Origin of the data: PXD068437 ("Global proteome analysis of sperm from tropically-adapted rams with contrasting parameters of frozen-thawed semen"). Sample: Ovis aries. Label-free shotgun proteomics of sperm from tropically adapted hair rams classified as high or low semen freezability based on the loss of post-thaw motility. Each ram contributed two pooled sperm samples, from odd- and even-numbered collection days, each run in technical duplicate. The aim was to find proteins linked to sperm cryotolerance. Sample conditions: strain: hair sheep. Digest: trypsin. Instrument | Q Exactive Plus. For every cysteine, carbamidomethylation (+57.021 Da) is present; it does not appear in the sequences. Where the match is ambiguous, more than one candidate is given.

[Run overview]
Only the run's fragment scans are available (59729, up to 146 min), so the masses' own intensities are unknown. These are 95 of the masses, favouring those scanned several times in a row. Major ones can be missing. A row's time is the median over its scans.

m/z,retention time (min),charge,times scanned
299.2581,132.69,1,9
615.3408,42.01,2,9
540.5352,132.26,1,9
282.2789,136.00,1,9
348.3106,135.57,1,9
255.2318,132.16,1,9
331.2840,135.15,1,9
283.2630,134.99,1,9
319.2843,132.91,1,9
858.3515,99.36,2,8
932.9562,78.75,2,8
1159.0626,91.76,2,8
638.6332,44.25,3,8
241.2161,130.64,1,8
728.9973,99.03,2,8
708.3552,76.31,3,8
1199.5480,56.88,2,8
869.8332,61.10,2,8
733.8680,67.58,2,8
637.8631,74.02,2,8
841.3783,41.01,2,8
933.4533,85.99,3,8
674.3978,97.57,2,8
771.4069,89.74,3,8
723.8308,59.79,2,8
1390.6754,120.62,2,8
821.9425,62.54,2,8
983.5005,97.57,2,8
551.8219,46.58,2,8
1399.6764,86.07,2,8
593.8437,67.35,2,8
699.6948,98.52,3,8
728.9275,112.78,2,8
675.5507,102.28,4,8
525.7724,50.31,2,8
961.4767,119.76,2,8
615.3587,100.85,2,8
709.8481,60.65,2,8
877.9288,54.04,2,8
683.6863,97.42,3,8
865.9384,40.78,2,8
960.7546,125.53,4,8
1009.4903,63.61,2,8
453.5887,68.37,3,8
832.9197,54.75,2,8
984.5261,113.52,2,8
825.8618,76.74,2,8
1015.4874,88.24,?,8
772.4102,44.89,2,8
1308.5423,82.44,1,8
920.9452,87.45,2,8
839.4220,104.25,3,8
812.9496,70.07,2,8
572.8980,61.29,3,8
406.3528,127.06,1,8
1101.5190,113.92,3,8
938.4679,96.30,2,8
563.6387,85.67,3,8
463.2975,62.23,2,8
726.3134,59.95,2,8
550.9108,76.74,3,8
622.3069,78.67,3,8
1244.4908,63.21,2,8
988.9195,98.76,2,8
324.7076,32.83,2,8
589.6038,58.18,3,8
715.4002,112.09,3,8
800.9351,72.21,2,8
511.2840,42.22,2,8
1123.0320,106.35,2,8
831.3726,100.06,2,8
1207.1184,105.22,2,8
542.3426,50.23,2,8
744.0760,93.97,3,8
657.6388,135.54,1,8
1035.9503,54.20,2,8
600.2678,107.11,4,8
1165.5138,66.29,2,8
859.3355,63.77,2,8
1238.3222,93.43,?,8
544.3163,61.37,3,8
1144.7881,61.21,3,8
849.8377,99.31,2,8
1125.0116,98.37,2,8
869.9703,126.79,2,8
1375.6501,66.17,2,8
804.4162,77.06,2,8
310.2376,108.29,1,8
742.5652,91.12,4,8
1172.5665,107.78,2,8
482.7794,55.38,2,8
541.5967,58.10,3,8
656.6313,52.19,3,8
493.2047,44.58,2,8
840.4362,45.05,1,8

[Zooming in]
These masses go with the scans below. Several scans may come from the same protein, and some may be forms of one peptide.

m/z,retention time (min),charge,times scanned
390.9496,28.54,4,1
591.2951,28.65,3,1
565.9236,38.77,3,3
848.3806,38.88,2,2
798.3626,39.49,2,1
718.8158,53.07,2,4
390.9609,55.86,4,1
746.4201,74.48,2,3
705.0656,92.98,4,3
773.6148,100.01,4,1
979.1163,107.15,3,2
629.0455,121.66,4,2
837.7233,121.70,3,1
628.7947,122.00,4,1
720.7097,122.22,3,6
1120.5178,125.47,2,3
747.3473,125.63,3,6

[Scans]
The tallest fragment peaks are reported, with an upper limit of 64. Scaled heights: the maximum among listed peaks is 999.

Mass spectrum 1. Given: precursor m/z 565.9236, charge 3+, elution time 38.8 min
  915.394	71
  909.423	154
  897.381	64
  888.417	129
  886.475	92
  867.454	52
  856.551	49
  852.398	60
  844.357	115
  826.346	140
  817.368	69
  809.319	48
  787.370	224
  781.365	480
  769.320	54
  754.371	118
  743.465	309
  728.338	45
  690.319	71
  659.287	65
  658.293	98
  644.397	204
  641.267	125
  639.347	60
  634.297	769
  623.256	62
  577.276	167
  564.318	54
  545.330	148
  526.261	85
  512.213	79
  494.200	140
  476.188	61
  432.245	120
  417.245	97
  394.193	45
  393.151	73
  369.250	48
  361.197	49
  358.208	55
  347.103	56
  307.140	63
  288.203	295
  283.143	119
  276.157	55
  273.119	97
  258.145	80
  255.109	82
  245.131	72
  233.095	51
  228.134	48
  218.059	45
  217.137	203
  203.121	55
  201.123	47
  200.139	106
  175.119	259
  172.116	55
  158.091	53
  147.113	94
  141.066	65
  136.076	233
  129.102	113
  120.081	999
Possible identities:
- EGSHTFQGAFGCELR (prob. 99%)
Source protein: Alpha-2-glycoprotein 1, zinc-binding (AZGP1, A0AC11C8U0)
Fragment matches:
m/z 120.081: Imm-F
m/z 158.091: y1-NH3
m/z 175.119: y1
m/z 218.059: internal GC
m/z 288.203: y2
m/z 347.103: internal GCE
m/z 393.151: b4-H2O
m/z 417.245: y3
m/z 494.200: b5-H2O
m/z 512.213: b5
m/z 577.276: y4
m/z 634.297: y5
m/z 641.267: b6-H2O
m/z 769.320: b7-H2O
m/z 781.365: y6
m/z 826.346: b8-H2O
m/z 844.357: b8
m/z 852.398: y7
m/z 897.381: b9-H2O
m/z 909.423: y8
m/z 915.394: b9
Probable co-eluting peptide: GTNIVVLGVEK (2+, m/z 564.84): y1 147.113, b3 273.119, y2 276.157, y4 432.245, y5 545.330, y6 644.397, y7 743.465, y8 856.551

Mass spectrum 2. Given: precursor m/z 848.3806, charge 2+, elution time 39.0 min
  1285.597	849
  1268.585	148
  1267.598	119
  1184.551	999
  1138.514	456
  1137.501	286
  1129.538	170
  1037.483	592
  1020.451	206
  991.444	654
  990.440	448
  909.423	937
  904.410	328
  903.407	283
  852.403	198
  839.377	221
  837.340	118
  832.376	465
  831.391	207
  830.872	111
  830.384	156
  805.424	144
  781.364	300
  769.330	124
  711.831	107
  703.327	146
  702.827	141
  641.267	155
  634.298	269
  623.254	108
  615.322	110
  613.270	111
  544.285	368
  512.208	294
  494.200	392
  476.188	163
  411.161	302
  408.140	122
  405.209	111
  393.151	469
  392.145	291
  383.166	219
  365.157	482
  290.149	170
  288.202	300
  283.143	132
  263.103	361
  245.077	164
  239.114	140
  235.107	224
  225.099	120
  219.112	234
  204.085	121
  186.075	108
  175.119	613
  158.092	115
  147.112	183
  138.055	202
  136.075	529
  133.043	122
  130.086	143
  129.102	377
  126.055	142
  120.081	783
Same neutral mass as scan 1, in a different charge state and at about the same time. Shared peaks include that scan's b5, y1, y2, y5, y6, y7 and y8.
Possible identities:
- EGSHTFQGAFGCELR (prob. 99%)
Source protein: Alpha-2-glycoprotein 1, zinc-binding (AZGP1, A0AC11C8U0)
Fragment matches:
m/z 120.081: Imm-F
m/z 133.043: Imm-C(cam)
m/z 158.092: y1-NH3
m/z 175.119: y1
m/z 219.112: internal AF
m/z 225.099: internal SH
m/z 239.114: internal HT
m/z 288.202: y2
m/z 383.166: a4
m/z 393.151: b4-H2O
m/z 411.161: b4
m/z 494.200: b5-H2O
m/z 512.208: b5
m/z 634.298: y5
m/z 641.267: b6-H2O
m/z 702.827: y12-H2O 2+
m/z 703.327: y12-H2O 2+ 13C
m/z 711.831: y12 2+
m/z 769.330: b7-H2O
m/z 781.364: y6
m/z 839.377: p-H2O 2+
m/z 852.403: y7
m/z 909.423: y8
m/z 1020.451: y9-NH3
m/z 1037.483: y9
m/z 1184.551: y10
m/z 1267.598: y11-H2O
m/z 1285.597: y11

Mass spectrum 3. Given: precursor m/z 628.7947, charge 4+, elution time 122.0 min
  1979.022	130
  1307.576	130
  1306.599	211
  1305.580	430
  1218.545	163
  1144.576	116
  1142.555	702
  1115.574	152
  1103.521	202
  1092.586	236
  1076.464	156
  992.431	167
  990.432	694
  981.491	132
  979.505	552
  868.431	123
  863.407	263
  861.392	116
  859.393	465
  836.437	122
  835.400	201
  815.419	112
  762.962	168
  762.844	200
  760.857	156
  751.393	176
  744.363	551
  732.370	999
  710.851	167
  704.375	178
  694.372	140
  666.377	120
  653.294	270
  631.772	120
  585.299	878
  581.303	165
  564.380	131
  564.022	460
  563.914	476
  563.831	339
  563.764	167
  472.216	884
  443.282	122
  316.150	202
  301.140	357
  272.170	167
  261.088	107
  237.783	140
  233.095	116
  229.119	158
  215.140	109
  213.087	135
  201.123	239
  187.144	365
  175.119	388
Possible identities:
- AREDIFMETLSDIMDYYKDR as its M+1 isotope (prob. 99%)
Source protein: Alpha-2-glycoprotein 1, zinc-binding (AZGP1, A0AC11C8U0)
Fragment matches:
m/z 175.119: y1
m/z 187.144: internal TL-CO
m/z 201.123: internal LS
m/z 215.140: internal TL
m/z 229.119: internal DI
m/z 233.095: internal ME-CO
m/z 261.088: internal ME
m/z 316.150: internal LSD
m/z 472.216: b4
m/z 581.303: y4
m/z 585.299: b5
m/z 653.294: y10 2+
m/z 704.375: a6
m/z 732.370: b6
m/z 744.363: y5
m/z 859.393: y6
m/z 863.407: b7
m/z 990.432: y7
m/z 1076.464: b9-NH3
m/z 1103.521: y8
m/z 1218.545: y9
m/z 1305.580: y10

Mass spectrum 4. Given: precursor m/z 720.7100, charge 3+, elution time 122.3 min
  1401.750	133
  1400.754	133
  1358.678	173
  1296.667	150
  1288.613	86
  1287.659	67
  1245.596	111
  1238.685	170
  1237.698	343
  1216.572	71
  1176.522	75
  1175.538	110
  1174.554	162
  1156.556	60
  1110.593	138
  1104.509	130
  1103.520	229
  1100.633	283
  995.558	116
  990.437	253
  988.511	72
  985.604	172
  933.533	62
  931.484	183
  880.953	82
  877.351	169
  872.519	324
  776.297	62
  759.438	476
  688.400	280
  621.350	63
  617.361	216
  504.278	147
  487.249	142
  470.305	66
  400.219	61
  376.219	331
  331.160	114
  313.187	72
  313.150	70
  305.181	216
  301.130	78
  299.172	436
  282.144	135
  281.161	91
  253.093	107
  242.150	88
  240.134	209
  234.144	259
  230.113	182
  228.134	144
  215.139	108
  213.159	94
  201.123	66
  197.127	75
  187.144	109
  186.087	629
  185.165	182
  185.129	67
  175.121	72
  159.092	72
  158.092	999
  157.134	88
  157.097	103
Possible identities:
- NALTTQMYHDIIAALQAASK (prob. 99%)
Source protein: Enoyl-CoA delta isomerase 2 (JEQ12_010827, A0A835ZVS9)
Fragment matches:
m/z 157.134: internal AL-CO
m/z 158.092: a2
m/z 185.129: internal AL
m/z 186.087: b2
m/z 187.144: internal LT-CO
m/z 197.127: internal LT-H2O
m/z 215.139: internal LT
m/z 230.113: internal TQ
m/z 234.144: y2
m/z 242.150: internal LQ
m/z 253.093: internal HD
m/z 281.161: b3-H2O
m/z 282.144: b3-NH3
m/z 299.172: b3
m/z 301.130: internal YH
m/z 305.181: y3
m/z 313.150: internal TTQ-H2O
m/z 313.187: internal ALQ
m/z 331.160: internal TTQ
m/z 376.219: y4
m/z 400.219: b4
m/z 487.249: y5-NH3
m/z 504.278: y5
m/z 617.361: y6
m/z 688.400: y7
m/z 759.438: y8
m/z 872.519: y9
m/z 880.953: y16 2+
m/z 931.484: y17 2+
m/z 985.604: y10
m/z 1100.633: y11
m/z 1237.698: y12
m/z 1288.613: b11
m/z 1400.754: y13
m/z 1401.750: y13 13C

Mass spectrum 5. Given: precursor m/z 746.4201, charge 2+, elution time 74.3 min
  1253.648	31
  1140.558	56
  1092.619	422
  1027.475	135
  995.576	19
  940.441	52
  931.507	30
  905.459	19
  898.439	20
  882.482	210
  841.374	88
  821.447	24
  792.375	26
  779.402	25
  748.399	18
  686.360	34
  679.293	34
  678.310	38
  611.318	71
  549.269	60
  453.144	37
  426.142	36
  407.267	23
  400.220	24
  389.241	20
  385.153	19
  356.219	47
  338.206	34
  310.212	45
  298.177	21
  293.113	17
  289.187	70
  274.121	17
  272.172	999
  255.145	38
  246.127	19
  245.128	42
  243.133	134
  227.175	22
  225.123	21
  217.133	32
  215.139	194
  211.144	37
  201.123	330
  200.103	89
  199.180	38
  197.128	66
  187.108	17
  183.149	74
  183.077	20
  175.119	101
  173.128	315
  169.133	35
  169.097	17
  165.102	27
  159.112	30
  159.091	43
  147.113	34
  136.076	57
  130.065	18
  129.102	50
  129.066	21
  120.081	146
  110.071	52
Possible identities:
- SLAQPLPVLWDPR (prob. 99%)
Source protein: Alpha-2-glycoprotein 1, zinc-binding (AZGP1, A0AC11C8U0)
Fragment matches:
m/z 159.091: Imm-W
m/z 169.133: internal PV-CO
m/z 173.128: a2
m/z 175.119: y1
m/z 183.149: internal PL-CO
m/z 197.128: internal PV
m/z 200.103: internal AQ
m/z 201.123: b2
m/z 211.144: internal PL
m/z 255.145: y2-NH3
m/z 272.172: y2
m/z 310.212: internal LPV
m/z 400.220: b4
m/z 407.267: internal PLPV
m/z 611.318: internal PVLWD
m/z 686.360: y5
m/z 882.482: y7
m/z 995.576: y8
m/z 1092.619: y9

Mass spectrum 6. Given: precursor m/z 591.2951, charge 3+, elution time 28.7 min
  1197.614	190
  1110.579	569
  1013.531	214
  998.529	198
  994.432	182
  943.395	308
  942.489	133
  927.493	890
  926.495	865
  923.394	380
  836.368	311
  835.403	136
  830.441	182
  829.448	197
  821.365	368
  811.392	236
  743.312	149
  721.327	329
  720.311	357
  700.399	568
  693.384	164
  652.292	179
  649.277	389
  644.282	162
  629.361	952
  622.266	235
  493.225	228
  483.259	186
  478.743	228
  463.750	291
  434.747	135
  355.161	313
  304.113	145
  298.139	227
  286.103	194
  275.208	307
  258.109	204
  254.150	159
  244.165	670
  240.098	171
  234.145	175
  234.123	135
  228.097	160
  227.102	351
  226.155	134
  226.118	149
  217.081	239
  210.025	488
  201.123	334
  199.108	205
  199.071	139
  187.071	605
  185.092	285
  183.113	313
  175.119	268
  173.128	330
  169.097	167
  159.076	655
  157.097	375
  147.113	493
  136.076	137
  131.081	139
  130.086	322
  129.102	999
Possible identities:
- LSASSESPSPEAPAADKK (prob. 99%)
Source protein: Enoyl-CoA delta isomerase 2 (JEQ12_010827, A0A835ZVS9)
Fragment matches:
m/z 129.102: y1-H2O
m/z 130.086: y1-NH3
m/z 147.113: y1
m/z 173.128: a2
m/z 183.113: b2-H2O
m/z 201.123: b2
m/z 244.165: a3
m/z 254.150: b3-H2O
m/z 258.109: internal AAD
m/z 275.208: y2
m/z 286.103: internal SSE-H2O
m/z 298.139: internal PEA
m/z 304.113: internal SSE
m/z 355.161: internal PAAD
m/z 463.750: y9 2+
m/z 483.259: internal PAADK
m/z 629.361: y6
m/z 644.282: b7-H2O
m/z 700.399: y7
m/z 829.448: y8
m/z 926.495: y9
m/z 927.493: y9 13C
m/z 1013.531: y10
m/z 1110.579: y11
m/z 1197.614: y12

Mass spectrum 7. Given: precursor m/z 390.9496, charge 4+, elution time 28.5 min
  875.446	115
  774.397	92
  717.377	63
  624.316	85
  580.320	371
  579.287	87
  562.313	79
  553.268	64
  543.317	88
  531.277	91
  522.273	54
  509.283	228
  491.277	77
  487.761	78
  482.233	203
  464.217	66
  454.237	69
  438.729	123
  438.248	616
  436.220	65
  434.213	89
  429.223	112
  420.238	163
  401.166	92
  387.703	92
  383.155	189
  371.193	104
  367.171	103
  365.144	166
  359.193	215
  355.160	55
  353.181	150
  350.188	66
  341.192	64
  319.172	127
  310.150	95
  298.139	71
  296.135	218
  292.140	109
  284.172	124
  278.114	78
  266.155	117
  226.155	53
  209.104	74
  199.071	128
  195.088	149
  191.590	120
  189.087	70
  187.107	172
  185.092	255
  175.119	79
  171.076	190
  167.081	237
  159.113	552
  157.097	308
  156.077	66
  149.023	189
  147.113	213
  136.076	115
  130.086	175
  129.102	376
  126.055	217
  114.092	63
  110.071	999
Possible identities:
- ESPSVSVTGHAAPGHK (prob. 99%)
Source protein: Alpha-2-glycoprotein 1, zinc-binding (AZGP1, A0AC11C8U0)
Fragment matches:
m/z 110.071: Imm-H
m/z 129.102: y1-H2O
m/z 130.086: y1-NH3
m/z 147.113: y1
m/z 157.097: internal SP-CO
m/z 159.113: internal SV-CO
m/z 167.081: internal SP-H2O
m/z 185.092: internal SP
m/z 187.107: internal SV
m/z 189.087: a2
m/z 195.088: internal GH
m/z 199.071: b2-H2O
m/z 209.104: internal HA
m/z 284.172: y2
m/z 292.140: internal PGH
m/z 296.135: internal TGH
m/z 341.192: y3
m/z 359.193: y7 2+
m/z 367.171: internal TGHA
m/z 371.193: internal SPSV
m/z 383.155: b4-H2O
m/z 387.703: y8 2+
m/z 401.166: b4
m/z 420.238: y4-H2O
m/z 429.223: y9-H2O 2+
m/z 438.248: y4
m/z 487.761: y10 2+
m/z 509.283: y5
m/z 522.273: y11-H2O 2+
m/z 531.277: y11 2+
m/z 553.268: b12-H2O 2+
m/z 580.320: y6
m/z 717.377: y7
m/z 774.397: y8
m/z 875.446: y9

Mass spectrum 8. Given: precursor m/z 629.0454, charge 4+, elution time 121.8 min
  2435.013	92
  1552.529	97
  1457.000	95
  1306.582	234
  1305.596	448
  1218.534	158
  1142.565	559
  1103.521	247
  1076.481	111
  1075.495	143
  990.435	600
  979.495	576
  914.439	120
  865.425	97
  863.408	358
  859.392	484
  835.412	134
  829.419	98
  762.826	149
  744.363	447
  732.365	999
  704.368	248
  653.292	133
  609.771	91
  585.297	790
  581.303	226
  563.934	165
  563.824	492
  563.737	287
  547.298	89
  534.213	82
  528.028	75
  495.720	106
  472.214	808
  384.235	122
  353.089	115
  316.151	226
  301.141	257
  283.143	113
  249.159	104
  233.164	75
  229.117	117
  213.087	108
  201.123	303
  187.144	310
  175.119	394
Possible identities:
- AREDIFMETLSDIMDYYKDR as its M+2 isotope (prob. 99%)
Source protein: Alpha-2-glycoprotein 1, zinc-binding (AZGP1, A0AC11C8U0)
Fragment matches:
m/z 175.119: y1
m/z 201.123: internal LS
m/z 229.117: internal DI
m/z 316.151: internal LSD
m/z 472.214: b4
m/z 495.720: y7 2+
m/z 581.303: y4
m/z 585.297: b5
m/z 609.771: y9 2+
m/z 653.292: y10 2+
m/z 704.368: a6
m/z 732.365: b6
m/z 744.363: y5
m/z 835.412: a7
m/z 859.392: y6
m/z 863.408: b7
m/z 990.435: y7
m/z 1075.495: b9-H2O
m/z 1076.481: b9-NH3
m/z 1103.521: y8
m/z 1218.534: y9

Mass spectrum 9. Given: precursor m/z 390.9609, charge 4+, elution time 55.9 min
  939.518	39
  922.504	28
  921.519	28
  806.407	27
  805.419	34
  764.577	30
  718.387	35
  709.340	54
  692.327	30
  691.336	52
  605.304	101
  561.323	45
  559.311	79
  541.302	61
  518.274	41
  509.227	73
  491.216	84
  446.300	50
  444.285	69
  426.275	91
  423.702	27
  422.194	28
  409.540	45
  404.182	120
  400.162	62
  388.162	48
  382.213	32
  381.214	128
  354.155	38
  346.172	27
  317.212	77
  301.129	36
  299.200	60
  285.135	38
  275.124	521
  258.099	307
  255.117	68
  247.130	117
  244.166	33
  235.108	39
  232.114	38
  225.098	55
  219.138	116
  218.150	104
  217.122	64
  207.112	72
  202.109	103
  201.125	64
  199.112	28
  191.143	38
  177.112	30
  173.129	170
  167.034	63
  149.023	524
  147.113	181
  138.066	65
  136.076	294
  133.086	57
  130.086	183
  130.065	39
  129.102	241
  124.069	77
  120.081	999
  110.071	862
Possible identities: unknown

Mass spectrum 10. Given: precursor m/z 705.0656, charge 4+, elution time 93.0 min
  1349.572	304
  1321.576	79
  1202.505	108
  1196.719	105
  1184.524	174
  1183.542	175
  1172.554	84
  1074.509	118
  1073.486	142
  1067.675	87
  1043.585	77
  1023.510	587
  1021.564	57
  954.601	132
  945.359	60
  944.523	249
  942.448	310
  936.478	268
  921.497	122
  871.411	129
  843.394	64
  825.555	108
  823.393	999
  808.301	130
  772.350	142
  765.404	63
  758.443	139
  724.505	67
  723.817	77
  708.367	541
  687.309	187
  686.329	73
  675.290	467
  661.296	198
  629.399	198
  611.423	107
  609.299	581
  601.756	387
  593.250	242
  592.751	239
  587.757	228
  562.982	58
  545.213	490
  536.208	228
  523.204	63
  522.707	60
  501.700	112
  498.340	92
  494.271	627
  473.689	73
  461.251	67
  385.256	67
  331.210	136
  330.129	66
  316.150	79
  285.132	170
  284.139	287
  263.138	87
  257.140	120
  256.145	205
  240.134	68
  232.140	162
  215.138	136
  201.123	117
Possible identities: unidentified
A peptide near this m/z would explain some peaks: YMHSGPVVAMVWEGLNVVK (3+, m/z 706.03): y6 629.399, y7 758.443, b7 772.350, b8 871.411, b9 942.448, y8 944.523, y9 1043.585, b10 1073.486, b11 1172.554

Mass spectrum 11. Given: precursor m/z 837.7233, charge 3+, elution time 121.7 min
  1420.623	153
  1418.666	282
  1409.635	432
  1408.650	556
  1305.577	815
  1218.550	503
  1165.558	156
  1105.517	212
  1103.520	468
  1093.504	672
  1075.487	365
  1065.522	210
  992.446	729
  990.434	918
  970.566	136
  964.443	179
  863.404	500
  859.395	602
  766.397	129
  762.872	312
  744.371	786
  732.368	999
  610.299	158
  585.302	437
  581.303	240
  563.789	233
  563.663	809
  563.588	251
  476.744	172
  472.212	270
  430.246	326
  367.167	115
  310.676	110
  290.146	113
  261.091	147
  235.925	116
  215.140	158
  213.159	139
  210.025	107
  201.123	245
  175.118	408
Possible identities:
- AREDIFMETLSDIMDYYKDR (prob. 99%)
Source protein: Alpha-2-glycoprotein 1, zinc-binding (AZGP1, A0AC11C8U0)
Fragment matches:
m/z 175.118: y1
m/z 201.123: internal LS
m/z 215.140: internal TL
m/z 261.091: internal ME
m/z 290.146: y2
m/z 472.212: b4
m/z 581.303: y4
m/z 585.302: b5
m/z 732.368: b6
m/z 744.371: y5
m/z 859.395: y6
m/z 863.404: b7
m/z 990.434: y7
m/z 992.446: b8
m/z 1075.487: b9-H2O
m/z 1093.504: b9
m/z 1103.520: y8
m/z 1218.550: y9
m/z 1305.577: y10
m/z 1408.650: b12
m/z 1418.666: y11

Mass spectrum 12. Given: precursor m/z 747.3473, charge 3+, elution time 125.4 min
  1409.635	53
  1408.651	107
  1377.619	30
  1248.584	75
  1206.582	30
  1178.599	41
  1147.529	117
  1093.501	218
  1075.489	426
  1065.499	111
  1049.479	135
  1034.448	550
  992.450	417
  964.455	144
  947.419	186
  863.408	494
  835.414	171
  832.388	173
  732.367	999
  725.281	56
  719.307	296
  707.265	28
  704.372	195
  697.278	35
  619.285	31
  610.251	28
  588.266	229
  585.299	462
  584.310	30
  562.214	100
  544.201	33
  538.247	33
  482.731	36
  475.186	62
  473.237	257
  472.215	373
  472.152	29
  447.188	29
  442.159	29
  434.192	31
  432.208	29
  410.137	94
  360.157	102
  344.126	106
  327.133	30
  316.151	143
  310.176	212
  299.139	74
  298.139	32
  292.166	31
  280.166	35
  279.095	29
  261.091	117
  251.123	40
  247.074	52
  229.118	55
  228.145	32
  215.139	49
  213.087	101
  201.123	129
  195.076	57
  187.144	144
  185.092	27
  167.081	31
Against scan 11, this peptide measures about 271.13 Da lighter. Recurring here: that scan's b4, b5, b6, b7, b8, b9 and b12. Moved by the same mass: scan 11's y4 to 310.176 (y2 here), y5 to 473.237 (y3 here), y6 to 588.266 (y4 here), y7 to 719.307 (y5 here), y8 to 832.388 (y6 here).
Possible identities:
- AREDIFMETLSDIMDYYK (prob. 99%)
Source protein: Alpha-2-glycoprotein 1, zinc-binding (AZGP1, A0AC11C8U0)
Fragment matches:
m/z 187.144: internal TL-CO
m/z 201.123: internal LS
m/z 215.139: internal TL
m/z 228.145: b2
m/z 229.118: internal DI
m/z 247.074: internal MD
m/z 261.091: internal ME
m/z 279.095: internal DY
m/z 292.166: y2-H2O
m/z 298.139: internal LSD-H2O
m/z 299.139: internal YY-CO
m/z 310.176: y2
m/z 316.151: internal LSD
m/z 327.133: internal YY
m/z 360.157: y5 2+
m/z 410.137: internal MDY
m/z 432.208: b7 2+
m/z 442.159: internal DYY
m/z 447.188: internal SDIM
m/z 472.215: b4
m/z 473.237: y3
m/z 475.186: internal DIMD
m/z 538.247: b9-H2O 2+
m/z 585.299: b5
m/z 588.266: y4
m/z 704.372: a6
m/z 719.307: y5
m/z 732.367: b6
m/z 832.388: y6
m/z 835.414: a7
m/z 863.408: b7
m/z 947.419: y7
m/z 964.455: a8
m/z 992.450: b8
m/z 1034.448: y8
m/z 1065.499: a9
m/z 1075.489: b9-H2O
m/z 1093.501: b9
m/z 1147.529: y9
m/z 1206.582: b10
m/z 1248.584: y10
m/z 1377.619: y11
m/z 1408.651: b12

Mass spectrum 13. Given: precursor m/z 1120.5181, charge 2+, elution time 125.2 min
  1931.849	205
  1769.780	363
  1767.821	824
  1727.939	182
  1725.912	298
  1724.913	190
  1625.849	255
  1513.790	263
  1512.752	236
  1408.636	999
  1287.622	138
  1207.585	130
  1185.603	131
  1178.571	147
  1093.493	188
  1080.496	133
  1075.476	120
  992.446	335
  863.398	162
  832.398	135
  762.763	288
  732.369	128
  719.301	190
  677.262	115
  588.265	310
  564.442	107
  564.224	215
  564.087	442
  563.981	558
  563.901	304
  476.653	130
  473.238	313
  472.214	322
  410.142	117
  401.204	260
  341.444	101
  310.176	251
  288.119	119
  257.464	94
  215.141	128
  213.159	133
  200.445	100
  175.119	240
The same neutral mass as scan 12, in a different charge state and at about the same time. Shared peaks include scan 12's b8, b9, b12, y2, y3, y4, y5 and y6.
Possible identities:
- AREDIFMETLSDIMDYYK (prob. 99%)
Source protein: Alpha-2-glycoprotein 1, zinc-binding (AZGP1, A0AC11C8U0)
Fragment matches:
m/z 310.176: y2
m/z 472.214: b4
m/z 473.238: y3
m/z 588.265: y4
m/z 719.301: y5
m/z 732.369: b6
m/z 832.398: y6
m/z 863.398: b7
m/z 992.446: b8
m/z 1075.476: b9-H2O
m/z 1093.493: b9
m/z 1408.636: b12

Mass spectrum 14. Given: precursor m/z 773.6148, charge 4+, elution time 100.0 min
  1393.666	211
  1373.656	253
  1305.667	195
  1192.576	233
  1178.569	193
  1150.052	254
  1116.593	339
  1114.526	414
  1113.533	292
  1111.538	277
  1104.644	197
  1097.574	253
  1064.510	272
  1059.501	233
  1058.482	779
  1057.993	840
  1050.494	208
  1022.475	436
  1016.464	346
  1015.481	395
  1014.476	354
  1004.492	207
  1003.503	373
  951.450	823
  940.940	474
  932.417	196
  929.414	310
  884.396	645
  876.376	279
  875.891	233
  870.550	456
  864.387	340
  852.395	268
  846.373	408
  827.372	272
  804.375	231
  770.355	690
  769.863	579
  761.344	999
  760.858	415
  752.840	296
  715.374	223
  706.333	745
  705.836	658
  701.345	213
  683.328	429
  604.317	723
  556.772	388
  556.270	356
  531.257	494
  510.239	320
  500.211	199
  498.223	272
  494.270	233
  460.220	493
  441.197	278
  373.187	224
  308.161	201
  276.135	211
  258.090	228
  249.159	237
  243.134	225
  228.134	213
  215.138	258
Possible identities:
- EGFPSFQAIAYLNDQPFFHYDSEGRR (prob. 90%)
Source protein: Alpha-2-glycoprotein 1, zinc-binding (AZGP1, A0AC11C8U0)
Fragment matches:
m/z 373.187: internal QPF
m/z 460.220: internal PSFQ
m/z 500.211: b5-H2O
m/z 510.239: y8 2+
m/z 531.257: internal PSFQA
m/z 604.317: y5
m/z 701.345: y6-H2O
m/z 705.836: y11 2+
m/z 706.333: y11 2+ 13C
m/z 760.858: y12-H2O 2+
m/z 761.344: y12-NH3 2+
m/z 769.863: y12 2+
m/z 827.372: y13 2+
m/z 846.373: b8-H2O
m/z 864.387: b8
m/z 875.891: y14-NH3 2+
m/z 884.396: y14 2+
m/z 932.417: y15-NH3 2+
m/z 940.940: y15 2+
m/z 1022.475: y16 2+
m/z 1057.993: y17 2+
m/z 1114.526: y18 2+
m/z 1150.052: y19 2+

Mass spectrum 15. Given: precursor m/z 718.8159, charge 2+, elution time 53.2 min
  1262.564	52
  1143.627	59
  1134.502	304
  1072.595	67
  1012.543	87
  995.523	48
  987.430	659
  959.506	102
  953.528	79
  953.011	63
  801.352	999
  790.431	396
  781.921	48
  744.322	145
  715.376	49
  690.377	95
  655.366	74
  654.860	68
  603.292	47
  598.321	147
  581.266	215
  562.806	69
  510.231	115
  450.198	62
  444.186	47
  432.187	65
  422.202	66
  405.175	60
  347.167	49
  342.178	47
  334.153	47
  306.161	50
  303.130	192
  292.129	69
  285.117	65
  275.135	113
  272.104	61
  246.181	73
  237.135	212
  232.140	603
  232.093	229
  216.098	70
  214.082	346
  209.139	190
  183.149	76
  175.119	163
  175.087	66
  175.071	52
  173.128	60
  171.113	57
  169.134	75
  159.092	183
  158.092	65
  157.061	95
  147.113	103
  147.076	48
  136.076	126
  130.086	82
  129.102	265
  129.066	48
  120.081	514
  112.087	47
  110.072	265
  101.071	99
Possible identities:
- SSGAFWGYAYDGR (prob. 99%)
Source protein: Alpha-2-glycoprotein 1, zinc-binding (AZGP1, A0AC11C8U0)
Fragment matches:
m/z 101.071: internal GA-CO
m/z 112.087: Imm-R-NH3
m/z 120.081: Imm-F
m/z 129.066: internal GA
m/z 136.076: Imm-Y
m/z 147.076: a2
m/z 157.061: b2-H2O
m/z 158.092: y1-NH3
m/z 159.092: Imm-W
m/z 175.071: b2
m/z 175.119: y1
m/z 214.082: b3-H2O
m/z 216.098: internal SGA
m/z 232.093: b3
m/z 232.140: y2
m/z 275.135: a4
m/z 285.117: b4-H2O
m/z 292.129: internal GYA
m/z 303.130: b4
m/z 306.161: internal FW-CO
m/z 334.153: internal FW
m/z 347.167: y3
m/z 422.202: a5
m/z 432.187: b5-H2O
m/z 450.198: b5
m/z 510.231: y4
m/z 581.266: y5
m/z 801.352: y7
m/z 987.430: y8
m/z 1134.502: y9
m/z 1262.564: y11

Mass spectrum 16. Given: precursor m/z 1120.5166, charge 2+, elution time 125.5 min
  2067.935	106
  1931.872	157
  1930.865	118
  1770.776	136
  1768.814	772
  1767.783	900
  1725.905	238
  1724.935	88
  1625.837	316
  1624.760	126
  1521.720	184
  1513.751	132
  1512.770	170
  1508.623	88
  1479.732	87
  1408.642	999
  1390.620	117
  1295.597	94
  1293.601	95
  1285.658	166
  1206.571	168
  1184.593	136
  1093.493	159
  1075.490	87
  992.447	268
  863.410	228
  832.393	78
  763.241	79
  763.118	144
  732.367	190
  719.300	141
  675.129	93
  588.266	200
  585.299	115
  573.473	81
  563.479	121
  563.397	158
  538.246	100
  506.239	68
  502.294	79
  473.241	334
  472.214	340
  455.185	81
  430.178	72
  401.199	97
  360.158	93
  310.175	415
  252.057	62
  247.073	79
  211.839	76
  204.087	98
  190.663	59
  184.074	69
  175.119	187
The same neutral mass as scan 12, in a different charge state and at about the same time. Recurring here: scan 12's b9, b10, b12, y2, y3, y4, y5 and y6.
Possible identities:
- AREDIFMETLSDIMDYYK (prob. 99%)
Source protein: Alpha-2-glycoprotein 1, zinc-binding (AZGP1, A0AC11C8U0)
Fragment matches:
m/z 247.073: internal MD
m/z 310.175: y2
m/z 360.158: internal DIM
m/z 455.185: b4-NH3
m/z 472.214: b4
m/z 473.241: y3
m/z 538.246: b9-H2O 2+
m/z 585.299: b5
m/z 588.266: y4
m/z 719.300: y5
m/z 732.367: b6
m/z 832.393: y6
m/z 863.410: b7
m/z 992.447: b8
m/z 1075.490: b9-H2O
m/z 1093.493: b9
m/z 1206.571: b10
m/z 1293.601: b11
m/z 1390.620: b12-H2O
m/z 1408.642: b12
m/z 1521.720: b13
m/z 1767.783: b15
m/z 1768.814: y14
m/z 1930.865: b16
m/z 1931.872: b16 13C

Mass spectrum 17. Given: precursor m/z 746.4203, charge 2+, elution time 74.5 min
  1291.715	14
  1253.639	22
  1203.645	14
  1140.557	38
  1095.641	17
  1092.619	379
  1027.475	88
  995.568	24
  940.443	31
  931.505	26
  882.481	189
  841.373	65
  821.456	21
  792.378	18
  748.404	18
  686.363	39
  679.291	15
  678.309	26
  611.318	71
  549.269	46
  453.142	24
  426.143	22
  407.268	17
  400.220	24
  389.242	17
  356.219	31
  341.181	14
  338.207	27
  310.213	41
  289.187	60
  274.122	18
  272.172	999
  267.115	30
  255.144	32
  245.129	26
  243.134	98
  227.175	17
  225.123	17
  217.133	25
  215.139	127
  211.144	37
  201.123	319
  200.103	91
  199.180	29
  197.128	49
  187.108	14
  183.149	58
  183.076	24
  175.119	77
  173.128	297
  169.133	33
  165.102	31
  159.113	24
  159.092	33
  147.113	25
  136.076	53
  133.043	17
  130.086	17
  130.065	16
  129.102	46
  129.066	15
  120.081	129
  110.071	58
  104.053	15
Same precursor as scan 5 and at about the same time. The peaks in common include scan 5's b2, b4, y1, y2, y5, y7, y8 and y9.
Possible identities:
- SLAQPLPVLWDPR (prob. 99%)
Source protein: Alpha-2-glycoprotein 1, zinc-binding (AZGP1, A0AC11C8U0)
Fragment matches:
m/z 159.092: Imm-W
m/z 169.133: internal PV-CO
m/z 173.128: a2
m/z 175.119: y1
m/z 183.149: internal PL-CO
m/z 197.128: internal PV
m/z 200.103: internal AQ
m/z 201.123: b2
m/z 211.144: internal PL
m/z 255.144: y2-NH3
m/z 272.172: y2
m/z 310.213: internal LPV
m/z 400.220: b4
m/z 407.268: internal PLPV
m/z 611.318: internal PVLWD
m/z 686.363: y5
m/z 882.481: y7
m/z 995.568: y8
m/z 1092.619: y9
m/z 1203.645: b11-NH3
m/z 1291.715: y11

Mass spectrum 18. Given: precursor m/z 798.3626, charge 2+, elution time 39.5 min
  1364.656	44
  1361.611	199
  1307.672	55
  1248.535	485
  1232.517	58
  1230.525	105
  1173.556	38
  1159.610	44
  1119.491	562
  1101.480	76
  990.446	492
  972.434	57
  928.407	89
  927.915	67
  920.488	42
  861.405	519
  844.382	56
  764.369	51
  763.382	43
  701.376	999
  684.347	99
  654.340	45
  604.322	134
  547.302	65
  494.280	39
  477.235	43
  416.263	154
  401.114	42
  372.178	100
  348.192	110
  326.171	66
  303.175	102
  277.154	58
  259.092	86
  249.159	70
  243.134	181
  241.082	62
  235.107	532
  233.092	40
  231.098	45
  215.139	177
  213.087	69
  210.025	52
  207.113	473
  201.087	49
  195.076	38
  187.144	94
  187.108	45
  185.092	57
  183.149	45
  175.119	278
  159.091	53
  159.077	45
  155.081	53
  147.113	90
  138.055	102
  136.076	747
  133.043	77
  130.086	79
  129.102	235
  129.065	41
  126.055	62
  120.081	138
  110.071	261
Possible identities:
- AYLEEECPGMLQR (prob. 99%)
Source protein: Alpha-2-glycoprotein 1, zinc-binding (AZGP1, A0AC11C8U0)
Fragment matches:
m/z 133.043: Imm-C(cam)
m/z 136.076: Imm-Y
m/z 155.081: internal PG
m/z 175.119: y1
m/z 207.113: a2
m/z 215.139: internal LE-CO
m/z 231.098: internal EE-CO
m/z 235.107: b2
m/z 241.082: internal EE-H2O
m/z 243.134: internal LE
m/z 249.159: internal YL-CO
m/z 259.092: internal EE
m/z 277.154: internal YL
m/z 303.175: y2
m/z 348.192: b3
m/z 372.178: internal LEE
m/z 416.263: y3
m/z 477.235: b4
m/z 547.302: y4
m/z 604.322: y5
m/z 684.347: y6-NH3
m/z 701.376: y6
m/z 844.382: y7-NH3
m/z 861.405: y7
m/z 972.434: y8-H2O
m/z 990.446: y8
m/z 1101.480: y9-H2O
m/z 1119.491: y9
m/z 1230.525: y10-H2O
m/z 1248.535: y10
m/z 1361.611: y11

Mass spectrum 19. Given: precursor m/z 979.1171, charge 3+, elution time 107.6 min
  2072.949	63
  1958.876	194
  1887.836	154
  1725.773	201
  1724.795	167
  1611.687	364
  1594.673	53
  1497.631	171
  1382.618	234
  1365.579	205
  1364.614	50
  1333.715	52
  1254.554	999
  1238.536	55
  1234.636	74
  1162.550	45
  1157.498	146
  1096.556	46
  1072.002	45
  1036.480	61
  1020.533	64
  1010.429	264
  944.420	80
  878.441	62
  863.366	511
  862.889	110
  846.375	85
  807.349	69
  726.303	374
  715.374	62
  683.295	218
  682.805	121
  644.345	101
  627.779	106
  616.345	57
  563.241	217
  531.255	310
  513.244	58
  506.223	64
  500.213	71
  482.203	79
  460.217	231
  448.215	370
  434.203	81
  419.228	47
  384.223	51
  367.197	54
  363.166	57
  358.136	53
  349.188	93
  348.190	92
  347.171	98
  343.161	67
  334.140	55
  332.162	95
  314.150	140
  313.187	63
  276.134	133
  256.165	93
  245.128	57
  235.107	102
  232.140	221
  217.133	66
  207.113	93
Compared with scan 14, this peptide measures about 156.10 Da lighter. Moved by the same mass, divided by the ion's charge: that scan's y5 to 448.215 (y4 here), y11 2+ to 627.779 (y10 2+ here), y15 2+ to 862.889 (y14 2+ here), y16 2+ to 944.420 (y15 2+ here), y18 2+ to 1036.480 (y17 2+ here).
Possible identities:
- EGFPSFQAIAYLNDQPFFHYDSEGR (prob. 99%)
Source protein: Alpha-2-glycoprotein 1, zinc-binding (AZGP1, A0AC11C8U0)
Fragment matches:
m/z 207.113: internal SF-CO
m/z 217.133: internal FP-CO
m/z 232.140: y2
m/z 235.107: internal SF
m/z 245.128: internal FP
m/z 256.165: internal AIA
m/z 276.134: internal FQ
m/z 313.187: internal QAI
m/z 314.150: internal FPS-H2O
m/z 332.162: internal FPS
m/z 334.140: b3
m/z 343.161: internal LND
m/z 347.171: internal FQA
m/z 348.190: internal IAY
m/z 358.136: internal NDQ
m/z 363.166: internal SFQ
m/z 384.223: internal QAIA
m/z 419.228: internal AIAY
m/z 434.203: internal SFQA
m/z 448.215: y4
m/z 460.217: internal PSFQ
m/z 500.213: b5-H2O
m/z 506.223: internal YLND
m/z 531.255: internal PSFQA
m/z 563.241: y5
m/z 627.779: y10 2+
m/z 682.805: y11-H2O 2+
m/z 683.295: y11-NH3 2+
m/z 726.303: y6
m/z 807.349: internal PFFHYD
m/z 846.375: b8-H2O
m/z 862.889: y14 2+
m/z 863.366: y7
m/z 944.420: y15 2+
m/z 1010.429: y8
m/z 1036.480: y17 2+
m/z 1072.002: y18 2+
m/z 1157.498: y9
m/z 1254.554: y10
m/z 1364.614: y11-H2O
m/z 1365.579: y11-NH3
m/z 1382.618: y11
m/z 1497.631: y12
m/z 1594.673: y13-NH3
m/z 1611.687: y13
m/z 1887.836: y15
m/z 1958.876: y16
m/z 2072.949: b18

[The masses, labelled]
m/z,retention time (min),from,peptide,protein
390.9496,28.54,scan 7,ESPSVSVTGHAAPGHK,AZGP1
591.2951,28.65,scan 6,LSASSESPSPEAPAADKK,Enoyl-CoA delta isomerase 2 (A0A835ZVS9)
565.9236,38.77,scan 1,EGSHTFQGAFGCELR,AZGP1
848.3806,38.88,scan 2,EGSHTFQGAFGCELR,AZGP1
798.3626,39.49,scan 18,AYLEEECPGMLQR,AZGP1
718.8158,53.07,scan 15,SSGAFWGYAYDGR,AZGP1
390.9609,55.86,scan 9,unlabelled,-
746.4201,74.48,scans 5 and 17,SLAQPLPVLWDPR,AZGP1
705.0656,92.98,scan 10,unlabelled,-
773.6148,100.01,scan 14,EGFPSFQAIAYLNDQPFFHYDSEGRR,AZGP1
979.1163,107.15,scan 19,EGFPSFQAIAYLNDQPFFHYDSEGR,AZGP1
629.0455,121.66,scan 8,AREDIFMETLSDIMDYYKDR as its M+2 isotope,AZGP1
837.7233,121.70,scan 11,AREDIFMETLSDIMDYYKDR,AZGP1
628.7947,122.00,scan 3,AREDIFMETLSDIMDYYKDR as its M+1 isotope,AZGP1
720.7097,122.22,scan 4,NALTTQMYHDIIAALQAASK,Enoyl-CoA delta isomerase 2 (A0A835ZVS9)
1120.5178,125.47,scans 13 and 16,AREDIFMETLSDIMDYYK,AZGP1
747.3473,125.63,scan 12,AREDIFMETLSDIMDYYK,AZGP1

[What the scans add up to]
- Scans 1, 2, 3, 5, 7, 8, 11, 12, 13, 14, 15, 16, 17, 18 and 19: 9 peptides of Alpha-2-glycoprotein 1, zinc-binding (AZGP1, A0AC11C8U0). These scans cover residues 61-86, 111-145, 149-161, 199-211, 224-239 and 305-317 of its 321 residues.
- Scans 4 and 6: 2 peptides of Enoyl-CoA delta isomerase 2 (JEQ12_010827, A0A835ZVS9). These scans cover residues 117-134 and 161-180 of its 393 residues.